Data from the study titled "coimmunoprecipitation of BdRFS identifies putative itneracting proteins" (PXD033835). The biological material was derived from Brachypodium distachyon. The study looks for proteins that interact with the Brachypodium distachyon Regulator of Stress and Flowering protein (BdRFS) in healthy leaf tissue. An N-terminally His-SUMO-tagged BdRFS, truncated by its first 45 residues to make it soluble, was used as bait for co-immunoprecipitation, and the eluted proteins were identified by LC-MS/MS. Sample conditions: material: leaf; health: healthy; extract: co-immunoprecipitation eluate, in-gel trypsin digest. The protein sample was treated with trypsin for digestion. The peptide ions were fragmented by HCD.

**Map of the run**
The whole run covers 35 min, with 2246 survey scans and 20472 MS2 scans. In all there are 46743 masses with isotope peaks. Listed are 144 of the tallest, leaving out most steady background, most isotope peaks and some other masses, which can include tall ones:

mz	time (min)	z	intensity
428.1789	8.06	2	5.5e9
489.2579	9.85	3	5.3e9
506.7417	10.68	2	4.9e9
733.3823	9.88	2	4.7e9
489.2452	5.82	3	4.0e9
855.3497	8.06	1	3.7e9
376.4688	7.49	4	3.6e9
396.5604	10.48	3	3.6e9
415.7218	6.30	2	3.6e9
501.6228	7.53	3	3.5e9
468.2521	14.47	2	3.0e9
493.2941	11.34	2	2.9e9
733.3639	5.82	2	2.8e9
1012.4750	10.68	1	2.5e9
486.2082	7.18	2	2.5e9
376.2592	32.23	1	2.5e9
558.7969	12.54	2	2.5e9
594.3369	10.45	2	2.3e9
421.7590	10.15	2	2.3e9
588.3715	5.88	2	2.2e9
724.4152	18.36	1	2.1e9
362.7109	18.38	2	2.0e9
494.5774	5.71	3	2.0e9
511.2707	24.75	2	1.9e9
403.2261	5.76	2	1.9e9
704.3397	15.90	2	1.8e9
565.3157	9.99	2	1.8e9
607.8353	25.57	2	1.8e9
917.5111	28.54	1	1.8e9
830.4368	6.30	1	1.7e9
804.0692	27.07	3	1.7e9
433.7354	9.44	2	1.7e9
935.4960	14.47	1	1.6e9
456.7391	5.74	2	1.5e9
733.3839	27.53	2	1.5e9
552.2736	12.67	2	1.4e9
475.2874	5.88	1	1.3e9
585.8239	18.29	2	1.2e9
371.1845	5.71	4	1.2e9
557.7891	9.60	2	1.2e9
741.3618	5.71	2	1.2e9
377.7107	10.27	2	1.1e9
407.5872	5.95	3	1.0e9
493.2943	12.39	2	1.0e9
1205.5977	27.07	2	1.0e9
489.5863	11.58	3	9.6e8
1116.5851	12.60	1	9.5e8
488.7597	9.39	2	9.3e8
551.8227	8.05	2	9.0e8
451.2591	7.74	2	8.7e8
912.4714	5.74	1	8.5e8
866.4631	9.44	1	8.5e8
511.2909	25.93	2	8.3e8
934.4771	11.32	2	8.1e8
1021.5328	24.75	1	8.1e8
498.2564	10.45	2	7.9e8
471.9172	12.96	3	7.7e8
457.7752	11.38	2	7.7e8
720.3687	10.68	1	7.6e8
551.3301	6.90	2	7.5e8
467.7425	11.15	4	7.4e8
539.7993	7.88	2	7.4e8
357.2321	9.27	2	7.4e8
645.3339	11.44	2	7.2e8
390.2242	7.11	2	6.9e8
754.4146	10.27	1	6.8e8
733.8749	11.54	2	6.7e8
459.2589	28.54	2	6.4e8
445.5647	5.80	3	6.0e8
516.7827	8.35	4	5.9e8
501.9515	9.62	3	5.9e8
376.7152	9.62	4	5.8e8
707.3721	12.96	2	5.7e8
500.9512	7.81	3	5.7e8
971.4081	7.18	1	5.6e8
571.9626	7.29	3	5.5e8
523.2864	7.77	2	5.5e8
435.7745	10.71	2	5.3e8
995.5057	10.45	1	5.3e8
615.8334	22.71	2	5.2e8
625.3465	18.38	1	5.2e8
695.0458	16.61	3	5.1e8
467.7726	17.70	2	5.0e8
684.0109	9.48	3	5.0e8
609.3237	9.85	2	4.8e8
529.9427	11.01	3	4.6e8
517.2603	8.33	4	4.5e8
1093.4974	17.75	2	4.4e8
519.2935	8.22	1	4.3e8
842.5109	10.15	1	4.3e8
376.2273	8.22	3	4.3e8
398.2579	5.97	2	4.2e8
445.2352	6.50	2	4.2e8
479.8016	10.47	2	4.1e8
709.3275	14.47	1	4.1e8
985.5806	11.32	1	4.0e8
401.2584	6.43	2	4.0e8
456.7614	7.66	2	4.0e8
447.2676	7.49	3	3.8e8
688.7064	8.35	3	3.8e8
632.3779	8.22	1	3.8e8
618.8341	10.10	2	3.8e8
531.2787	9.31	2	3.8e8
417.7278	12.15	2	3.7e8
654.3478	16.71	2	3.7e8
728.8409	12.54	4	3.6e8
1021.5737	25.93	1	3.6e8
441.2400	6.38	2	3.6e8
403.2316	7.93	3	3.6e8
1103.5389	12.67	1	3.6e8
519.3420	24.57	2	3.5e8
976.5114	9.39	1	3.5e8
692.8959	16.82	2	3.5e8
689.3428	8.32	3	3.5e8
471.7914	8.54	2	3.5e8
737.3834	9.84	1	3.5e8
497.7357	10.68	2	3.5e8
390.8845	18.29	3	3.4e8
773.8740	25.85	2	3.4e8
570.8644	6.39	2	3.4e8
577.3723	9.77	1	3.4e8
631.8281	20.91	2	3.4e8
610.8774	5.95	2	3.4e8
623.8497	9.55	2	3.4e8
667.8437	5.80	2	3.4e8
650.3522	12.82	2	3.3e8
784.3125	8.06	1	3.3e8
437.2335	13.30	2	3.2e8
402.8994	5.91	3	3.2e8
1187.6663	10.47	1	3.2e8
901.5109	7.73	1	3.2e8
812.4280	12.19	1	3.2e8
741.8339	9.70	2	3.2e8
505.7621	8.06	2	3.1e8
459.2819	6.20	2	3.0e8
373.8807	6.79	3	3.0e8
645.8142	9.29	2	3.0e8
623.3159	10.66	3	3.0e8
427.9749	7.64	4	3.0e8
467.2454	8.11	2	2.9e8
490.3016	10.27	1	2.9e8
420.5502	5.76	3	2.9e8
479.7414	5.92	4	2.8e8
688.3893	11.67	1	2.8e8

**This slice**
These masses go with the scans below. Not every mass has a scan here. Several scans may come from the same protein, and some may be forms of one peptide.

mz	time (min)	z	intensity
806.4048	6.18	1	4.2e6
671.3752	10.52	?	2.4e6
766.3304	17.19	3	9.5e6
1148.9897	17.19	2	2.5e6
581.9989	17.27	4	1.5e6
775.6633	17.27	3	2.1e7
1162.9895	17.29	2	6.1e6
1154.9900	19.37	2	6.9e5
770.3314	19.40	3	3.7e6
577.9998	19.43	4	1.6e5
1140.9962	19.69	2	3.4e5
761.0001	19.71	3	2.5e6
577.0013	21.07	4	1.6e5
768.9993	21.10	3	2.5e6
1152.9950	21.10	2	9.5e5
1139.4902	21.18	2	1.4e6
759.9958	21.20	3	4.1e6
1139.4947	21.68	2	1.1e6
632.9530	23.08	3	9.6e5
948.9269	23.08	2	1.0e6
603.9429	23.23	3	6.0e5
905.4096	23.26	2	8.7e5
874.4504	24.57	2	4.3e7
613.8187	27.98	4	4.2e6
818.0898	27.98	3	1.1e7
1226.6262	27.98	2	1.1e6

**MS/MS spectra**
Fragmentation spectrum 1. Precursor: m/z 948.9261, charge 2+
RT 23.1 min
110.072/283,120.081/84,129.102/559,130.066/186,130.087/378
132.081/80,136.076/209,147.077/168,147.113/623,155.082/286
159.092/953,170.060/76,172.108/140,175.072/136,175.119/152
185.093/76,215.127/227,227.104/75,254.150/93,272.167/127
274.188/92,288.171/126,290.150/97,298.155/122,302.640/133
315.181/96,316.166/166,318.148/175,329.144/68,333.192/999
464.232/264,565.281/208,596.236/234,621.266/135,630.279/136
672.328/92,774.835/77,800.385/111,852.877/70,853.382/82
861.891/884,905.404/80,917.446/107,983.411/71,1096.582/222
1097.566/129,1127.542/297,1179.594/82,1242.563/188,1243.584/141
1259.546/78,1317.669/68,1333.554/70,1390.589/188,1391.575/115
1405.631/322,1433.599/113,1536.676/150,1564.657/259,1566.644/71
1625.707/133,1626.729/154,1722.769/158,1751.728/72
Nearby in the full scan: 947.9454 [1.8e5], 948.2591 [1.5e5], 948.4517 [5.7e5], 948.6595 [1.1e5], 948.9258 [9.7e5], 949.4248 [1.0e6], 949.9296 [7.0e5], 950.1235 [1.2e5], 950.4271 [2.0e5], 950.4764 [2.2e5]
Rank 1: SSPGYYDGRYWTMWK, secure, 99%
Protein: Ribulose bisphosphate carboxylase small subunit, chloroplastic (LOC100840557, I1IIT7)
Assignments: y1 (147.113), y2 (333.192), y3 (464.232), y4 (565.281), y8 (1127.542), y9 (1242.563), y10 (1405.631), y12 (1625.707), y13 (1722.769), y13 2+ (861.891), y14 2+ (905.404), b2 (175.072), b4 (329.144), b9 (983.411), b12 (1433.599), b13 (1564.657), y1-H2O (129.102), y1-NH3 (130.087), y2-H2O (315.181), y2-NH3 (316.166), y13-H2O 2+ (852.877), y13-NH3 2+ (853.382), a2 (147.077), int(PG) (155.082), int(SP) (185.093), int(PGYYD) (596.236), imm Y (136.076), imm W (159.092)

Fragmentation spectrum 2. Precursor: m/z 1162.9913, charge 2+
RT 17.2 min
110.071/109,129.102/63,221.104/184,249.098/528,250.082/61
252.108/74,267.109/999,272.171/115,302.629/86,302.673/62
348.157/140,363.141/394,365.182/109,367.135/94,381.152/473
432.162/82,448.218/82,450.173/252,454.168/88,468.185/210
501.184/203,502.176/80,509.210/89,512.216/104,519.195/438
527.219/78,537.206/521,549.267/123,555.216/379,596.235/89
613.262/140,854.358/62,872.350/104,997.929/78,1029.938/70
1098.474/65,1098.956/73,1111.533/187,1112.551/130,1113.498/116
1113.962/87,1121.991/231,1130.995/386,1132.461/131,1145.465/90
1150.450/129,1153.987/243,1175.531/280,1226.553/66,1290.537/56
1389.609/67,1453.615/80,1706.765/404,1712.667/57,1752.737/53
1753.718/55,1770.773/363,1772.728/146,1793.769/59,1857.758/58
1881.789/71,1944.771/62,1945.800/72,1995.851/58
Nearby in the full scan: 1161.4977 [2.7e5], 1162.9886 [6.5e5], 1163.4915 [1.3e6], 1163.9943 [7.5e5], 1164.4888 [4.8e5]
Rank 1: EHNSSPGYYDGRYWTM(+15.99)W(+31.99)K, probable, 90%
Protein: Ribulose bisphosphate carboxylase small subunit, chloroplastic (LOC100840557, I1IIT7)
Assignments: y2 (365.182), y3 (512.216), y4 (613.262), y8 (1175.531), y9 (1290.537), y10 (1453.615), y13 (1770.773), y14 (1857.758), y16 2+ (1029.938), y17 2+ (1098.474), b2 (267.109), b3 (381.152), b4 (468.185), b5 (555.216), b8 (872.350), b10 (1150.450), y1-H2O (129.102), y2-NH3 (348.157), y3-CH4SO (448.218), y4-CH4SO (549.267), y4-NH3 (596.235), y8-CH4SO (1111.533), y9-CH4SO (1226.553), y13-CH4SO (1706.765), y13-H2O (1752.737), y13-NH3 (1753.718), b2-H2O (249.098), b3-H2O (363.141), b4-H2O (450.173), b5-H2O (537.206), b8-H2O (854.358), b9-H2O 2+ (509.210), a5 (527.219), precursor-CH4SO 2+ (1130.995), precursor-H2O 2+ (1153.987), int(HN) (252.108), imm H (110.071)

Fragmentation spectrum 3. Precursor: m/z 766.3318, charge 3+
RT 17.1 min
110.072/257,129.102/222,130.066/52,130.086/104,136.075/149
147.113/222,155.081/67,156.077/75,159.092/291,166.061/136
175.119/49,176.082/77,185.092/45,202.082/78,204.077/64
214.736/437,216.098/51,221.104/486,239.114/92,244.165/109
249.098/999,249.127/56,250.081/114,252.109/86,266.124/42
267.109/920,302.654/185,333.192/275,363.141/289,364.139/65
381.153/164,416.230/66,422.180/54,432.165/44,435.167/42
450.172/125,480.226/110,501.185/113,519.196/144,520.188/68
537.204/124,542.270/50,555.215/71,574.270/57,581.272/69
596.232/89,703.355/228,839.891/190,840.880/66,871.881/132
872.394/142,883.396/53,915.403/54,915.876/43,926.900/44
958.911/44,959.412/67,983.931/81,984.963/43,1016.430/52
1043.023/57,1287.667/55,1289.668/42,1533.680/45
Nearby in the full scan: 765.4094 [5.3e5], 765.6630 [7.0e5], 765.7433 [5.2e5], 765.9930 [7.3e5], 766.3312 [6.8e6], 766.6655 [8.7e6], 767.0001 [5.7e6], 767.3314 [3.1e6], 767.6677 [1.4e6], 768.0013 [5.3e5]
Relative to scan 2, the neutral mass is about 27.99 Da lighter. Shared peaks include that scan's b2, b3 and b5.
Rank 1: EHNSSPGYYDGRYW(+3.99)TM(+15.99)WK, probable, 85%
Protein: Ribulose bisphosphate carboxylase small subunit, chloroplastic (LOC100840557, I1IIT7)
Assignments: y1 (147.113), y2 (333.192), y3 (480.226), y4 (581.272), y8 2+ (574.270), y13 2+ (871.881), y14 2+ (915.403), y15 2+ (958.911), b2 (267.109), b3 (381.153), b5 (555.215), y1-H2O (129.102), y1-NH3 (130.086), y3-CH4SO (416.230), y8-CH4SO 2+ (542.270), y13-CH4SO 2+ (839.891), y14-CH4SO 2+ (883.396), b2-H2O (249.098), b3-H2O (363.141), b4-H2O (450.172), b5-H2O (537.204), a2 (239.114), int(PG) (155.081), int(SP) (185.092), int(NS) (202.082), int(HN) (252.109), int(TM(+15.99)W) (435.167), int(PGYYD) (596.232), imm H (110.072), imm Y (136.075), imm W (159.092), y15 2+ isotope (959.412)

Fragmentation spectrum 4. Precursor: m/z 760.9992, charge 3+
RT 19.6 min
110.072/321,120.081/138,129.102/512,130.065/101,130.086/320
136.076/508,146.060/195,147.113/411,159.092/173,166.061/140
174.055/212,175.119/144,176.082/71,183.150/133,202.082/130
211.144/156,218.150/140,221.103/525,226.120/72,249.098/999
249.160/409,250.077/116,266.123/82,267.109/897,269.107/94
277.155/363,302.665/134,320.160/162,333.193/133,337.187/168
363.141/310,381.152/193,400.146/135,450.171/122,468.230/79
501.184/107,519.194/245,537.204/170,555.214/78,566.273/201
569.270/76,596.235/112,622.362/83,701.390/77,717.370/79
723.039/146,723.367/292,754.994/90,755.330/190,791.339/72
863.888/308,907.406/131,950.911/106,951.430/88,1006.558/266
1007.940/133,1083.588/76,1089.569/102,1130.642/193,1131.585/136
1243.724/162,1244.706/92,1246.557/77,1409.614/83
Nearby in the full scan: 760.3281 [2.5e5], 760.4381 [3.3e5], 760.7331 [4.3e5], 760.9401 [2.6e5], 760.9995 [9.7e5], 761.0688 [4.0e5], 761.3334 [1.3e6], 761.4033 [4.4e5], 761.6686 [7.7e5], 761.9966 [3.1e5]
Compared with scan 3, this peptide measures about 16.00 Da lighter. The peaks in common include that scan's b2, b3, b5 and y1. Shifted by that mass, divided by the ion's charge: scan 3's y8 2+ to 566.273, y13 2+ to 863.888, y14 2+ to 907.406, y15 2+ to 950.911.
Rank 1: EHNSSPGYYDGRYWTMW(+3.99)K, probable, 90%
Protein: Ribulose bisphosphate carboxylase small subunit, chloroplastic (LOC100840557, I1IIT7)
Assignments: y1 (147.113), y2 (337.187), y3 (468.230), y4 (569.270), y8 2+ (566.273), y9 (1246.557), y10 (1409.614), y13 2+ (863.888), y14 2+ (907.406), y15 2+ (950.911), y16 2+ (1007.940), b2 (267.109), b3 (381.152), b5 (555.214), y1-H2O (129.102), y1-NH3 (130.086), y2-NH3 (320.160), b2-H2O (249.098), b3-H2O (363.141), b4-H2O (450.171), b5-H2O (537.204), b5-H2O 2+ (269.107), precursor-H2O 3+ (754.994), precursor-NH3 3+ (755.330), int(NS) (202.082), int(PGYYD) (596.235), imm H (110.072), imm Y (136.076), imm W (159.092)

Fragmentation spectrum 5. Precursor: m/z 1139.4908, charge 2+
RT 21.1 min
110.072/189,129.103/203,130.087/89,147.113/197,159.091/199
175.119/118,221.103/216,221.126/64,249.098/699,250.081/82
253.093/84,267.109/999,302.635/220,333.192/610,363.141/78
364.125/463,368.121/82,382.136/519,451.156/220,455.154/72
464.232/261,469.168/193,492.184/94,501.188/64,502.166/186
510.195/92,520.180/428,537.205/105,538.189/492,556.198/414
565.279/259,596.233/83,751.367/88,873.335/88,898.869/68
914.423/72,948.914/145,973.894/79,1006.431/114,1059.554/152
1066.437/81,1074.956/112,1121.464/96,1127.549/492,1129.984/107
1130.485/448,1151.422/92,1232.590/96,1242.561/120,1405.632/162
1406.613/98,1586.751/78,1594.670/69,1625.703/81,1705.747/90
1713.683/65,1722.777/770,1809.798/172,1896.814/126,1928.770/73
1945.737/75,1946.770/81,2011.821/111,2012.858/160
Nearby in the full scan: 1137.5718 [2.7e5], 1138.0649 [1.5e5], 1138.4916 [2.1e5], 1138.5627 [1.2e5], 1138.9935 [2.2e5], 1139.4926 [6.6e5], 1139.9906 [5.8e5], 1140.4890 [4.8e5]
Against scan 4, this peptide measures about 3.01 Da lighter. Recurring here: that scan's b2 and y1. Moved by the same mass, divided by the ion's charge: that scan's y16 2+ to 1006.431.
Rank 1: EHN(+0.98)SSPGYYDGRYWTMWK, secure, 99%
Protein: Ribulose bisphosphate carboxylase small subunit, chloroplastic (LOC100840557, I1IIT7)
Assignments: y1 (147.113), y2 (333.192), y3 (464.232), y4 (565.279), y5 (751.367), y6 (914.423), y8 (1127.549), y9 (1242.561), y10 (1405.632), y12 (1625.703), y13 (1722.777), y14 (1809.798), y15 (1896.814), y15 2+ (948.914), y16 2+ (1006.431), y17 2+ (1074.956), b2 (267.109), b3 (382.136), b4 (469.168), b5 (556.198), b8 (873.335), b10 (1151.422), b14 (1713.683), b17 2+ (1066.437), y1-H2O (129.103), y1-NH3 (130.087), y13-NH3 (1705.747), b2-H2O (249.098), b3-H2O (364.125), b4-H2O (451.156), b5-H2O (538.189), b9-NH3 2+ (510.195), b15-H2O 2+ (898.869), b16-NH3 (1928.770), precursor-H2O 2+ (1130.485), int(HN(+0.98)) (253.093), int(PGYYD) (596.233), imm H (110.072), imm W (159.091)

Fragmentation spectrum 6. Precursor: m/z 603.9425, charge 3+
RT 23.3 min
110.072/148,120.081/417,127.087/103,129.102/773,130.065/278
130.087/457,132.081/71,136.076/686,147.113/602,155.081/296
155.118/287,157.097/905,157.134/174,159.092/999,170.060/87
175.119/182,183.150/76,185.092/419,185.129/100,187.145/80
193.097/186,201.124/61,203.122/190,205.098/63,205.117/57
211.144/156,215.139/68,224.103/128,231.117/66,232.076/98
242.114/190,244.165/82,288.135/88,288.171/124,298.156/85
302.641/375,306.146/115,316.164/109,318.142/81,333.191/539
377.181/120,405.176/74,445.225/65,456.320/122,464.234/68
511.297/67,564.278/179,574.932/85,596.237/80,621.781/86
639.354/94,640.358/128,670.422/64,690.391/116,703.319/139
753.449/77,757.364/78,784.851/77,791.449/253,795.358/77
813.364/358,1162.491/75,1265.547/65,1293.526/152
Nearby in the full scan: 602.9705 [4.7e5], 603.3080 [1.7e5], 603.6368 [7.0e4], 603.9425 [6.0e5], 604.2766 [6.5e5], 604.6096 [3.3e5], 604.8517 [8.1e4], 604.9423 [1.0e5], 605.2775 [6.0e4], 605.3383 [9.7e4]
Relative to scan 1, the neutral mass is about 87.03 Da lighter. Shared peaks include scan 1's y1, y2 and y3. Shifted by that mass: scan 1's b4 to 242.114 (b3 here).
Rank 1: SPGYYDGRYWTMWK, secure, 99%
Protein: Ribulose bisphosphate carboxylase small subunit, chloroplastic (LOC100840557, I1IIT7)
Assignments: y1 (147.113), y2 (333.191), y3 (464.234), y8 2+ (564.278), y9 2+ (621.781), y10 2+ (703.319), y11 2+ (784.851), y12 2+ (813.364), y13 3+ (574.932), b2 (185.092), b3 (242.114), b4 (405.176), y1-H2O (129.102), y1-NH3 (130.087), y2-NH3 (316.164), b3-H2O (224.103), a2 (157.097), a4 (377.181), int(PG-CO) (127.087), int(PG) (155.081), int(WT) (288.135), int(PGY) (318.142), int(PGYYD) (596.237), imm Y (136.076), imm W (159.092)

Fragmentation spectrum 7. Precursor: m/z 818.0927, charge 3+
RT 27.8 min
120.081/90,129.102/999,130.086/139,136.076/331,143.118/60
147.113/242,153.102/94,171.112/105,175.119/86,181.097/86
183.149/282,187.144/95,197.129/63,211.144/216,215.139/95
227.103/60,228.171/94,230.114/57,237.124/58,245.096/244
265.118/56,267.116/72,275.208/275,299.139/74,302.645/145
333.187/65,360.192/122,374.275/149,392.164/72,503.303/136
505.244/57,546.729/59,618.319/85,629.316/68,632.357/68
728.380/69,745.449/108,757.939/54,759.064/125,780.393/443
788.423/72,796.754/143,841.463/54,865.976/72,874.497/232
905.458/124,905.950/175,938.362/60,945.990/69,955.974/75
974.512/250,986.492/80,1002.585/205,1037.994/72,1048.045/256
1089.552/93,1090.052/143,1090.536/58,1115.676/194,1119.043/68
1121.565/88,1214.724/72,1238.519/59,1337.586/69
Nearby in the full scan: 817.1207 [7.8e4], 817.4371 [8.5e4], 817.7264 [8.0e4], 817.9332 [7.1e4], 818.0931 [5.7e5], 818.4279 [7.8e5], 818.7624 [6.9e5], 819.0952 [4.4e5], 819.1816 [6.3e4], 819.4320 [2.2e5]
Rank 1: LPM(+15.99)FGC(+57.02)TDATQVLKELEEVKK, secure, 99%
Protein: Ribulose bisphosphate carboxylase small subunit, chloroplastic (LOC100840557, I1IIT7)
Assignments: y1 (147.113), y2 (275.208), y3 (374.275), y5 (632.357), y6 (745.449), y7 (874.497), y8 (1002.585), y9 (1115.676), y10 (1214.724), y13 2+ (757.939), y15 2+ (865.976), y16 2+ (945.990), y17 2+ (974.512), y18 2+ (1048.045), y19 2+ (1121.565), y20 3+ (780.393), b2 (211.144), b4 (505.244), b8 (938.362), b11 (1238.519), b12 (1337.586), y1-H2O (129.102), y1-NH3 (130.086), y19-CH4SO 2+ (1089.552), a2 (183.149), precursor-CH4SO 3+ (796.754), int(PM(+15.99)F) (392.164), imm F (120.081), y19-CH4SO 2+ isotope (1090.052)

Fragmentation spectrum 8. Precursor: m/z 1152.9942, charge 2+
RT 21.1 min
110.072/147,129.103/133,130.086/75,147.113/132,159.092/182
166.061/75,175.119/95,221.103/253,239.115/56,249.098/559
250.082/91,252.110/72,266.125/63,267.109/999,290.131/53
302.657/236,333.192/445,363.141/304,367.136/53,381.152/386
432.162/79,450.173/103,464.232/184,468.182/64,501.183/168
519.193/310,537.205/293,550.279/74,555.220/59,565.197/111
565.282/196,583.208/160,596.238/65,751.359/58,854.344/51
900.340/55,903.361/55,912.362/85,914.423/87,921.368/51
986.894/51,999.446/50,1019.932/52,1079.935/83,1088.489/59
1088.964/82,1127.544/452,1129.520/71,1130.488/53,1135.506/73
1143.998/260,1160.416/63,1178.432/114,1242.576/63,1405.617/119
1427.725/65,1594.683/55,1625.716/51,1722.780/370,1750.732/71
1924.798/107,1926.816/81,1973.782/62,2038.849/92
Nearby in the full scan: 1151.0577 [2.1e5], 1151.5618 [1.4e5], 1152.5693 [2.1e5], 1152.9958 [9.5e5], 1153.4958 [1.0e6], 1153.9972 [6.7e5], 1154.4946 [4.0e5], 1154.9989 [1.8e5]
Relative to scan 4, the neutral mass is about 24.00 Da heavier. The peaks in common include that scan's b2, b3 and y1. Moved by the same mass, divided by the ion's charge: that scan's y16 2+ to 1019.932.
Rank 1: EHNSS(+27.99)PGYYDGRYWTMWK, probable, 90%
Protein: Ribulose bisphosphate carboxylase small subunit, chloroplastic (LOC100840557, I1IIT7)
Assignments: y1 (147.113), y2 (333.192), y3 (464.232), y4 (565.282), y5 (751.359), y6 (914.423), y8 (1127.544), y9 (1242.576), y10 (1405.617), y12 (1625.716), y13 (1722.780), y15 (1924.798), y16 (2038.849), y16 2+ (1019.932), y17 2+ (1088.489), b2 (267.109), b3 (381.152), b4 (468.182), b5 (583.208), b8 (900.340), b10 (1178.432), b15 2+ (921.368), b16 2+ (986.894), b17 2+ (1079.935), y1-H2O (129.103), y1-NH3 (130.086), b2-H2O (249.098), b3-H2O (363.141), b4-H2O (450.173), b5-H2O (565.197), b10-H2O (1160.416), b15-H2O 2+ (912.362), a2 (239.115), precursor-H2O 2+ (1143.998), int(HN) (252.110), int(PGYYD) (596.238), imm H (110.072), imm W (159.092)

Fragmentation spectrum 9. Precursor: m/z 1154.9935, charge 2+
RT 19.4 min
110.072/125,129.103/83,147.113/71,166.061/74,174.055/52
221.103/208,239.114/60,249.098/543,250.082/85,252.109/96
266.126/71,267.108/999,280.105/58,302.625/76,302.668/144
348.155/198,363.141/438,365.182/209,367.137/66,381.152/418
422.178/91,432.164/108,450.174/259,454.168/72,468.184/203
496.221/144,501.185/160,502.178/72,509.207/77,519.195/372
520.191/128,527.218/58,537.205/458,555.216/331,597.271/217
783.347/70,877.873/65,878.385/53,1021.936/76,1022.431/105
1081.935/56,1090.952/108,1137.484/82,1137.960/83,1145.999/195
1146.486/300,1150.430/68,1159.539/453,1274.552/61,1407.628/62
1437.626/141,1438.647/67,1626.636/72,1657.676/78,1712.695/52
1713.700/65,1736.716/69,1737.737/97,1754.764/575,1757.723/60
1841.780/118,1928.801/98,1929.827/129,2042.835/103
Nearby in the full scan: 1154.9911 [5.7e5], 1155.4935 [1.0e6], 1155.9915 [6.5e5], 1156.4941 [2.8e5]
Relative to scan 2, this peptide measures about 16.00 Da lighter. Recurring here: that scan's b2, b3, b4, b5, b10 and y2. Shifted by that mass: that scan's y3 to 496.221, y4 to 597.271, y8 to 1159.539, y9 to 1274.552, y10 to 1437.626.
Rank 1: EHNSSPGYYDGRYWTMW(+31.99)K, probable, 90%
Protein: Ribulose bisphosphate carboxylase small subunit, chloroplastic (LOC100840557, I1IIT7)
Assignments: y1 (147.113), y2 (365.182), y3 (496.221), y4 (597.271), y5 (783.347), y8 (1159.539), y9 (1274.552), y10 (1437.626), y13 (1754.764), y13 2+ (877.873), y14 (1841.780), y15 (1928.801), y16 (2042.835), y16 2+ (1021.936), b2 (267.108), b3 (381.152), b4 (468.184), b5 (555.216), b10 (1150.430), b14 (1712.695), b17 2+ (1081.935), y1-H2O (129.103), y2-NH3 (348.155), y13-NH3 (1737.737), b2-H2O (249.098), b3-H2O (363.141), b4-H2O (450.174), b5-H2O (537.205), b9-H2O 2+ (509.207), a2 (239.114), a5 (527.218), precursor-H2O 2+ (1145.999), precursor-NH3 2+ (1146.486), int(HN) (252.109), imm H (110.072), y16 2+ isotope (1022.431), b14 isotope (1713.700)

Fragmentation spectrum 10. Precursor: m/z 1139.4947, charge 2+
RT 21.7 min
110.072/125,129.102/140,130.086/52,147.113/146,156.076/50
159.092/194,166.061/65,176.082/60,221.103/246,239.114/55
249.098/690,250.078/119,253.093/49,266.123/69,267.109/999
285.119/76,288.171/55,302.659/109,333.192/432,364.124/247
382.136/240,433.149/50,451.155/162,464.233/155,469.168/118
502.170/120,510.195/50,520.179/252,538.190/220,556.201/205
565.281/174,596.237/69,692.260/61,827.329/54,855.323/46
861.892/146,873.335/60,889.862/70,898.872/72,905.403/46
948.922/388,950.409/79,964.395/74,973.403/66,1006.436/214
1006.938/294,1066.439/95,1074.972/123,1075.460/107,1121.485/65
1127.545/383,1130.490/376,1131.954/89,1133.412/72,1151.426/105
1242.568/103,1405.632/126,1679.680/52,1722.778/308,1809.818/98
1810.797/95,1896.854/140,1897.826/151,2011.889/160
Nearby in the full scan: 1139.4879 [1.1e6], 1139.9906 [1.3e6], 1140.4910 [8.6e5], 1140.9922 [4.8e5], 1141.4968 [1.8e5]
The same precursor as scan 5. Shared peaks include scan 5's y9, y10, y13, y14, y15, y15 2+, y16 2+ and y17 2+.
Rank 1: EHN(+0.98)SSPGYYDGRYWTMWK, secure, 99%
Protein: Ribulose bisphosphate carboxylase small subunit, chloroplastic (LOC100840557, I1IIT7)
Assignments: y1 (147.113), y2 (333.192), y3 (464.233), y4 (565.281), y8 (1127.545), y9 (1242.568), y10 (1405.632), y13 (1722.778), y13 2+ (861.892), y14 (1809.818), y14 2+ (905.403), y15 (1896.854), y15 2+ (948.922), y16 (2011.889), y16 2+ (1006.436), y17 2+ (1074.972), b2 (267.109), b3 (382.136), b4 (469.168), b5 (556.201), b8 (873.335), b10 (1151.426), b16 2+ (973.403), b17 2+ (1066.439), y1-H2O (129.102), y1-NH3 (130.086), b2-H2O (249.098), b3-H2O (364.124), b4-H2O (451.155), b5-H2O (538.190), b7-H2O (692.260), b8-H2O (855.323), b9-NH3 2+ (510.195), b10-H2O (1133.412), b15-H2O 2+ (898.872), b16-H2O 2+ (964.395), a2 (239.114), precursor-H2O 2+ (1130.490), int(HN(+0.98)) (253.093), int(PGYYD) (596.237), imm H (110.072), imm W (159.092), y16 2+ isotope (1006.938)

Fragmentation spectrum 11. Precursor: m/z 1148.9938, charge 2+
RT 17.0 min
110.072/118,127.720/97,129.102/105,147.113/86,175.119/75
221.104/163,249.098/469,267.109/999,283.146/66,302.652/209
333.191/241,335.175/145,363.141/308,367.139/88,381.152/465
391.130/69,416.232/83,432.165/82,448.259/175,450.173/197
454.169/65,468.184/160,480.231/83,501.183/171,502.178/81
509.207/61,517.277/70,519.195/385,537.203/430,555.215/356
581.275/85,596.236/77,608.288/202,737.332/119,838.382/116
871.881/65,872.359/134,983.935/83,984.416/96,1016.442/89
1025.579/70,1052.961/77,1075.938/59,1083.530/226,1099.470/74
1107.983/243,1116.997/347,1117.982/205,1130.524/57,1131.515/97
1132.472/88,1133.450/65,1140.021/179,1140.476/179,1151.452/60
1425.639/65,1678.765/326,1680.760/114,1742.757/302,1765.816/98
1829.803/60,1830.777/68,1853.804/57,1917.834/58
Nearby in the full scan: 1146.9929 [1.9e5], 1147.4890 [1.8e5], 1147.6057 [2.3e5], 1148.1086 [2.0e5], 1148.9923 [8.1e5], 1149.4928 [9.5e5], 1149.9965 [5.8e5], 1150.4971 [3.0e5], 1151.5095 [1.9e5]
The same neutral mass as scan 3, at another charge and at about the same time. Recurring here: scan 3's b2, b3, b5, y1, y2, y3, y4 and y13 2+.
Rank 1: EHNSSPGYYDGRYW(+3.99)TM(+15.99)WK, probable, 85%
Protein: Ribulose bisphosphate carboxylase small subunit, chloroplastic (LOC100840557, I1IIT7)
Assignments: y1 (147.113), y2 (333.191), y3 (480.231), y4 (581.275), y10 (1425.639), y13 (1742.757), y13 2+ (871.881), y14 (1829.803), b2 (267.109), b3 (381.152), b4 (468.184), b5 (555.215), b8 (872.359), b17 2+ (1075.938), y1-H2O (129.102), y3-CH4SO (416.232), y4-CH4SO (517.277), y8-CH4SO (1083.530), y13-CH4SO (1678.765), b2-H2O (249.098), b3-H2O (363.141), b4-H2O (450.173), b5-H2O (537.203), b9-H2O 2+ (509.207), precursor-CH4SO 2+ (1116.997), precursor-NH3 2+ (1140.476), int(PGYYD) (596.236), imm H (110.072)

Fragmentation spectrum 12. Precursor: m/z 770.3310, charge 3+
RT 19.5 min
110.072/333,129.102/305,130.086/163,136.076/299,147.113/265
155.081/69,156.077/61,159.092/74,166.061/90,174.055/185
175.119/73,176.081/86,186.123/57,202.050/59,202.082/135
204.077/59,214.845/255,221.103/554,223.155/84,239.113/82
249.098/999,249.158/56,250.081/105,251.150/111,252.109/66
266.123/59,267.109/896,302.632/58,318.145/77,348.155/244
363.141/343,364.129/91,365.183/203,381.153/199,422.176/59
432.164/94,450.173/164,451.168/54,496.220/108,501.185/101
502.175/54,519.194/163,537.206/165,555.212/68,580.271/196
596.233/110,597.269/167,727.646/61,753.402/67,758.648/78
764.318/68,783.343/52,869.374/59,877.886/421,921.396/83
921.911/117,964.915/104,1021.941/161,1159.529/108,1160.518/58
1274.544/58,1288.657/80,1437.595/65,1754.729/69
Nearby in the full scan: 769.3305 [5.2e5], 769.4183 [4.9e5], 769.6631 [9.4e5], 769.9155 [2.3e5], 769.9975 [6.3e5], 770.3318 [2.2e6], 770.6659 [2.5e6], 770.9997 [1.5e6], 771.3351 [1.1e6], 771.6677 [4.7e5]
Same neutral mass as scan 9, at another charge and at about the same time. Recurring here: that scan's y3, y4, y5, y8, y9, y13, y13 2+ and y16 2+.
Rank 1: EHNSSPGYYDGRYWTMW(+31.99)K, probable, 90%
Protein: Ribulose bisphosphate carboxylase small subunit, chloroplastic (LOC100840557, I1IIT7)
Assignments: y1 (147.113), y2 (365.183), y3 (496.220), y4 (597.269), y5 (783.343), y8 (1159.529), y8 2+ (580.271), y9 (1274.544), y13 (1754.729), y13 2+ (877.886), y14 2+ (921.396), y15 2+ (964.915), y16 2+ (1021.941), b2 (267.109), b3 (381.153), b5 (555.212), y1-H2O (129.102), y1-NH3 (130.086), y2-NH3 (348.155), y13-NH3 2+ (869.374), b2-H2O (249.098), b3-H2O (363.141), b3-NH3 (364.129), b4-H2O (450.173), b5-H2O (537.206), a2 (239.113), precursor-H2O 3+ (764.318), int(PG) (155.081), int(NS) (202.082), int(HN) (252.109), int(PGY) (318.145), int(PGYYD) (596.233), imm H (110.072), imm Y (136.076), imm W (159.092)

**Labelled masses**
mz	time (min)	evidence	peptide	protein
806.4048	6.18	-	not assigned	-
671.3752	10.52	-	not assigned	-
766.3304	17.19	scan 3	EHNSSPGYYDGRYW(+3.99)TM(+15.99)WK	Ribulose bisphosphate carboxylase small subunit, chloroplastic (I1IIT7)
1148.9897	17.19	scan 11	EHNSSPGYYDGRYW(+3.99)TM(+15.99)WK	Ribulose bisphosphate carboxylase small subunit, chloroplastic (I1IIT7)
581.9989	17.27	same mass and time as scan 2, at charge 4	EHNSSPGYYDGRYWTM(+15.99)W(+31.99)K	Ribulose bisphosphate carboxylase small subunit, chloroplastic (I1IIT7)
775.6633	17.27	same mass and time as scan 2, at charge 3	EHNSSPGYYDGRYWTM(+15.99)W(+31.99)K	Ribulose bisphosphate carboxylase small subunit, chloroplastic (I1IIT7)
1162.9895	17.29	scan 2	EHNSSPGYYDGRYWTM(+15.99)W(+31.99)K	Ribulose bisphosphate carboxylase small subunit, chloroplastic (I1IIT7)
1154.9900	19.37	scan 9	EHNSSPGYYDGRYWTMW(+31.99)K	Ribulose bisphosphate carboxylase small subunit, chloroplastic (I1IIT7)
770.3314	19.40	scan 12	EHNSSPGYYDGRYWTMW(+31.99)K	Ribulose bisphosphate carboxylase small subunit, chloroplastic (I1IIT7)
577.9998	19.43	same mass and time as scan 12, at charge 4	EHNSSPGYYDGRYWTMW(+31.99)K	Ribulose bisphosphate carboxylase small subunit, chloroplastic (I1IIT7)
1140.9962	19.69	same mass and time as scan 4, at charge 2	EHNSSPGYYDGRYWTMW(+3.99)K	Ribulose bisphosphate carboxylase small subunit, chloroplastic (I1IIT7)
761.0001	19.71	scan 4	EHNSSPGYYDGRYWTMW(+3.99)K	Ribulose bisphosphate carboxylase small subunit, chloroplastic (I1IIT7)
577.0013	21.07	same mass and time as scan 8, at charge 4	EHNSS(+27.99)PGYYDGRYWTMWK	Ribulose bisphosphate carboxylase small subunit, chloroplastic (I1IIT7)
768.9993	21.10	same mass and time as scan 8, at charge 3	EHNSS(+27.99)PGYYDGRYWTMWK	Ribulose bisphosphate carboxylase small subunit, chloroplastic (I1IIT7)
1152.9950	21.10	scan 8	EHNSS(+27.99)PGYYDGRYWTMWK	Ribulose bisphosphate carboxylase small subunit, chloroplastic (I1IIT7)
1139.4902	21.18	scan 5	EHN(+0.98)SSPGYYDGRYWTMWK	Ribulose bisphosphate carboxylase small subunit, chloroplastic (I1IIT7)
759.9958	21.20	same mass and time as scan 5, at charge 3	EHN(+0.98)SSPGYYDGRYWTMWK	Ribulose bisphosphate carboxylase small subunit, chloroplastic (I1IIT7)
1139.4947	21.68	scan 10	EHN(+0.98)SSPGYYDGRYWTMWK	Ribulose bisphosphate carboxylase small subunit, chloroplastic (I1IIT7)
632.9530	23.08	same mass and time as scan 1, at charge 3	SSPGYYDGRYWTMWK	Ribulose bisphosphate carboxylase small subunit, chloroplastic (I1IIT7)
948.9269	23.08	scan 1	SSPGYYDGRYWTMWK	Ribulose bisphosphate carboxylase small subunit, chloroplastic (I1IIT7)
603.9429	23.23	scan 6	SPGYYDGRYWTMWK	Ribulose bisphosphate carboxylase small subunit, chloroplastic (I1IIT7)
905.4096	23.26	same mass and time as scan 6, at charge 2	SPGYYDGRYWTMWK	Ribulose bisphosphate carboxylase small subunit, chloroplastic (I1IIT7)
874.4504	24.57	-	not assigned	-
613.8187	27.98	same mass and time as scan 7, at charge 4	LPM(+15.99)FGC(+57.02)TDATQVLKELEEVKK	Ribulose bisphosphate carboxylase small subunit, chloroplastic (I1IIT7)
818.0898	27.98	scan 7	LPM(+15.99)FGC(+57.02)TDATQVLKELEEVKK	Ribulose bisphosphate carboxylase small subunit, chloroplastic (I1IIT7)
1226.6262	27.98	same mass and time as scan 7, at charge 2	LPM(+15.99)FGC(+57.02)TDATQVLKELEEVKK	Ribulose bisphosphate carboxylase small subunit, chloroplastic (I1IIT7)

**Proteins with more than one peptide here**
- Scans 1, 2, 3, 4, 5, 6, 7, 8, 9, 10, 11 and 12: 4 peptides of Ribulose bisphosphate carboxylase small subunit, chloroplastic (LOC100840557, I1IIT7). These scans cover residues 100-138 of its 175 residues.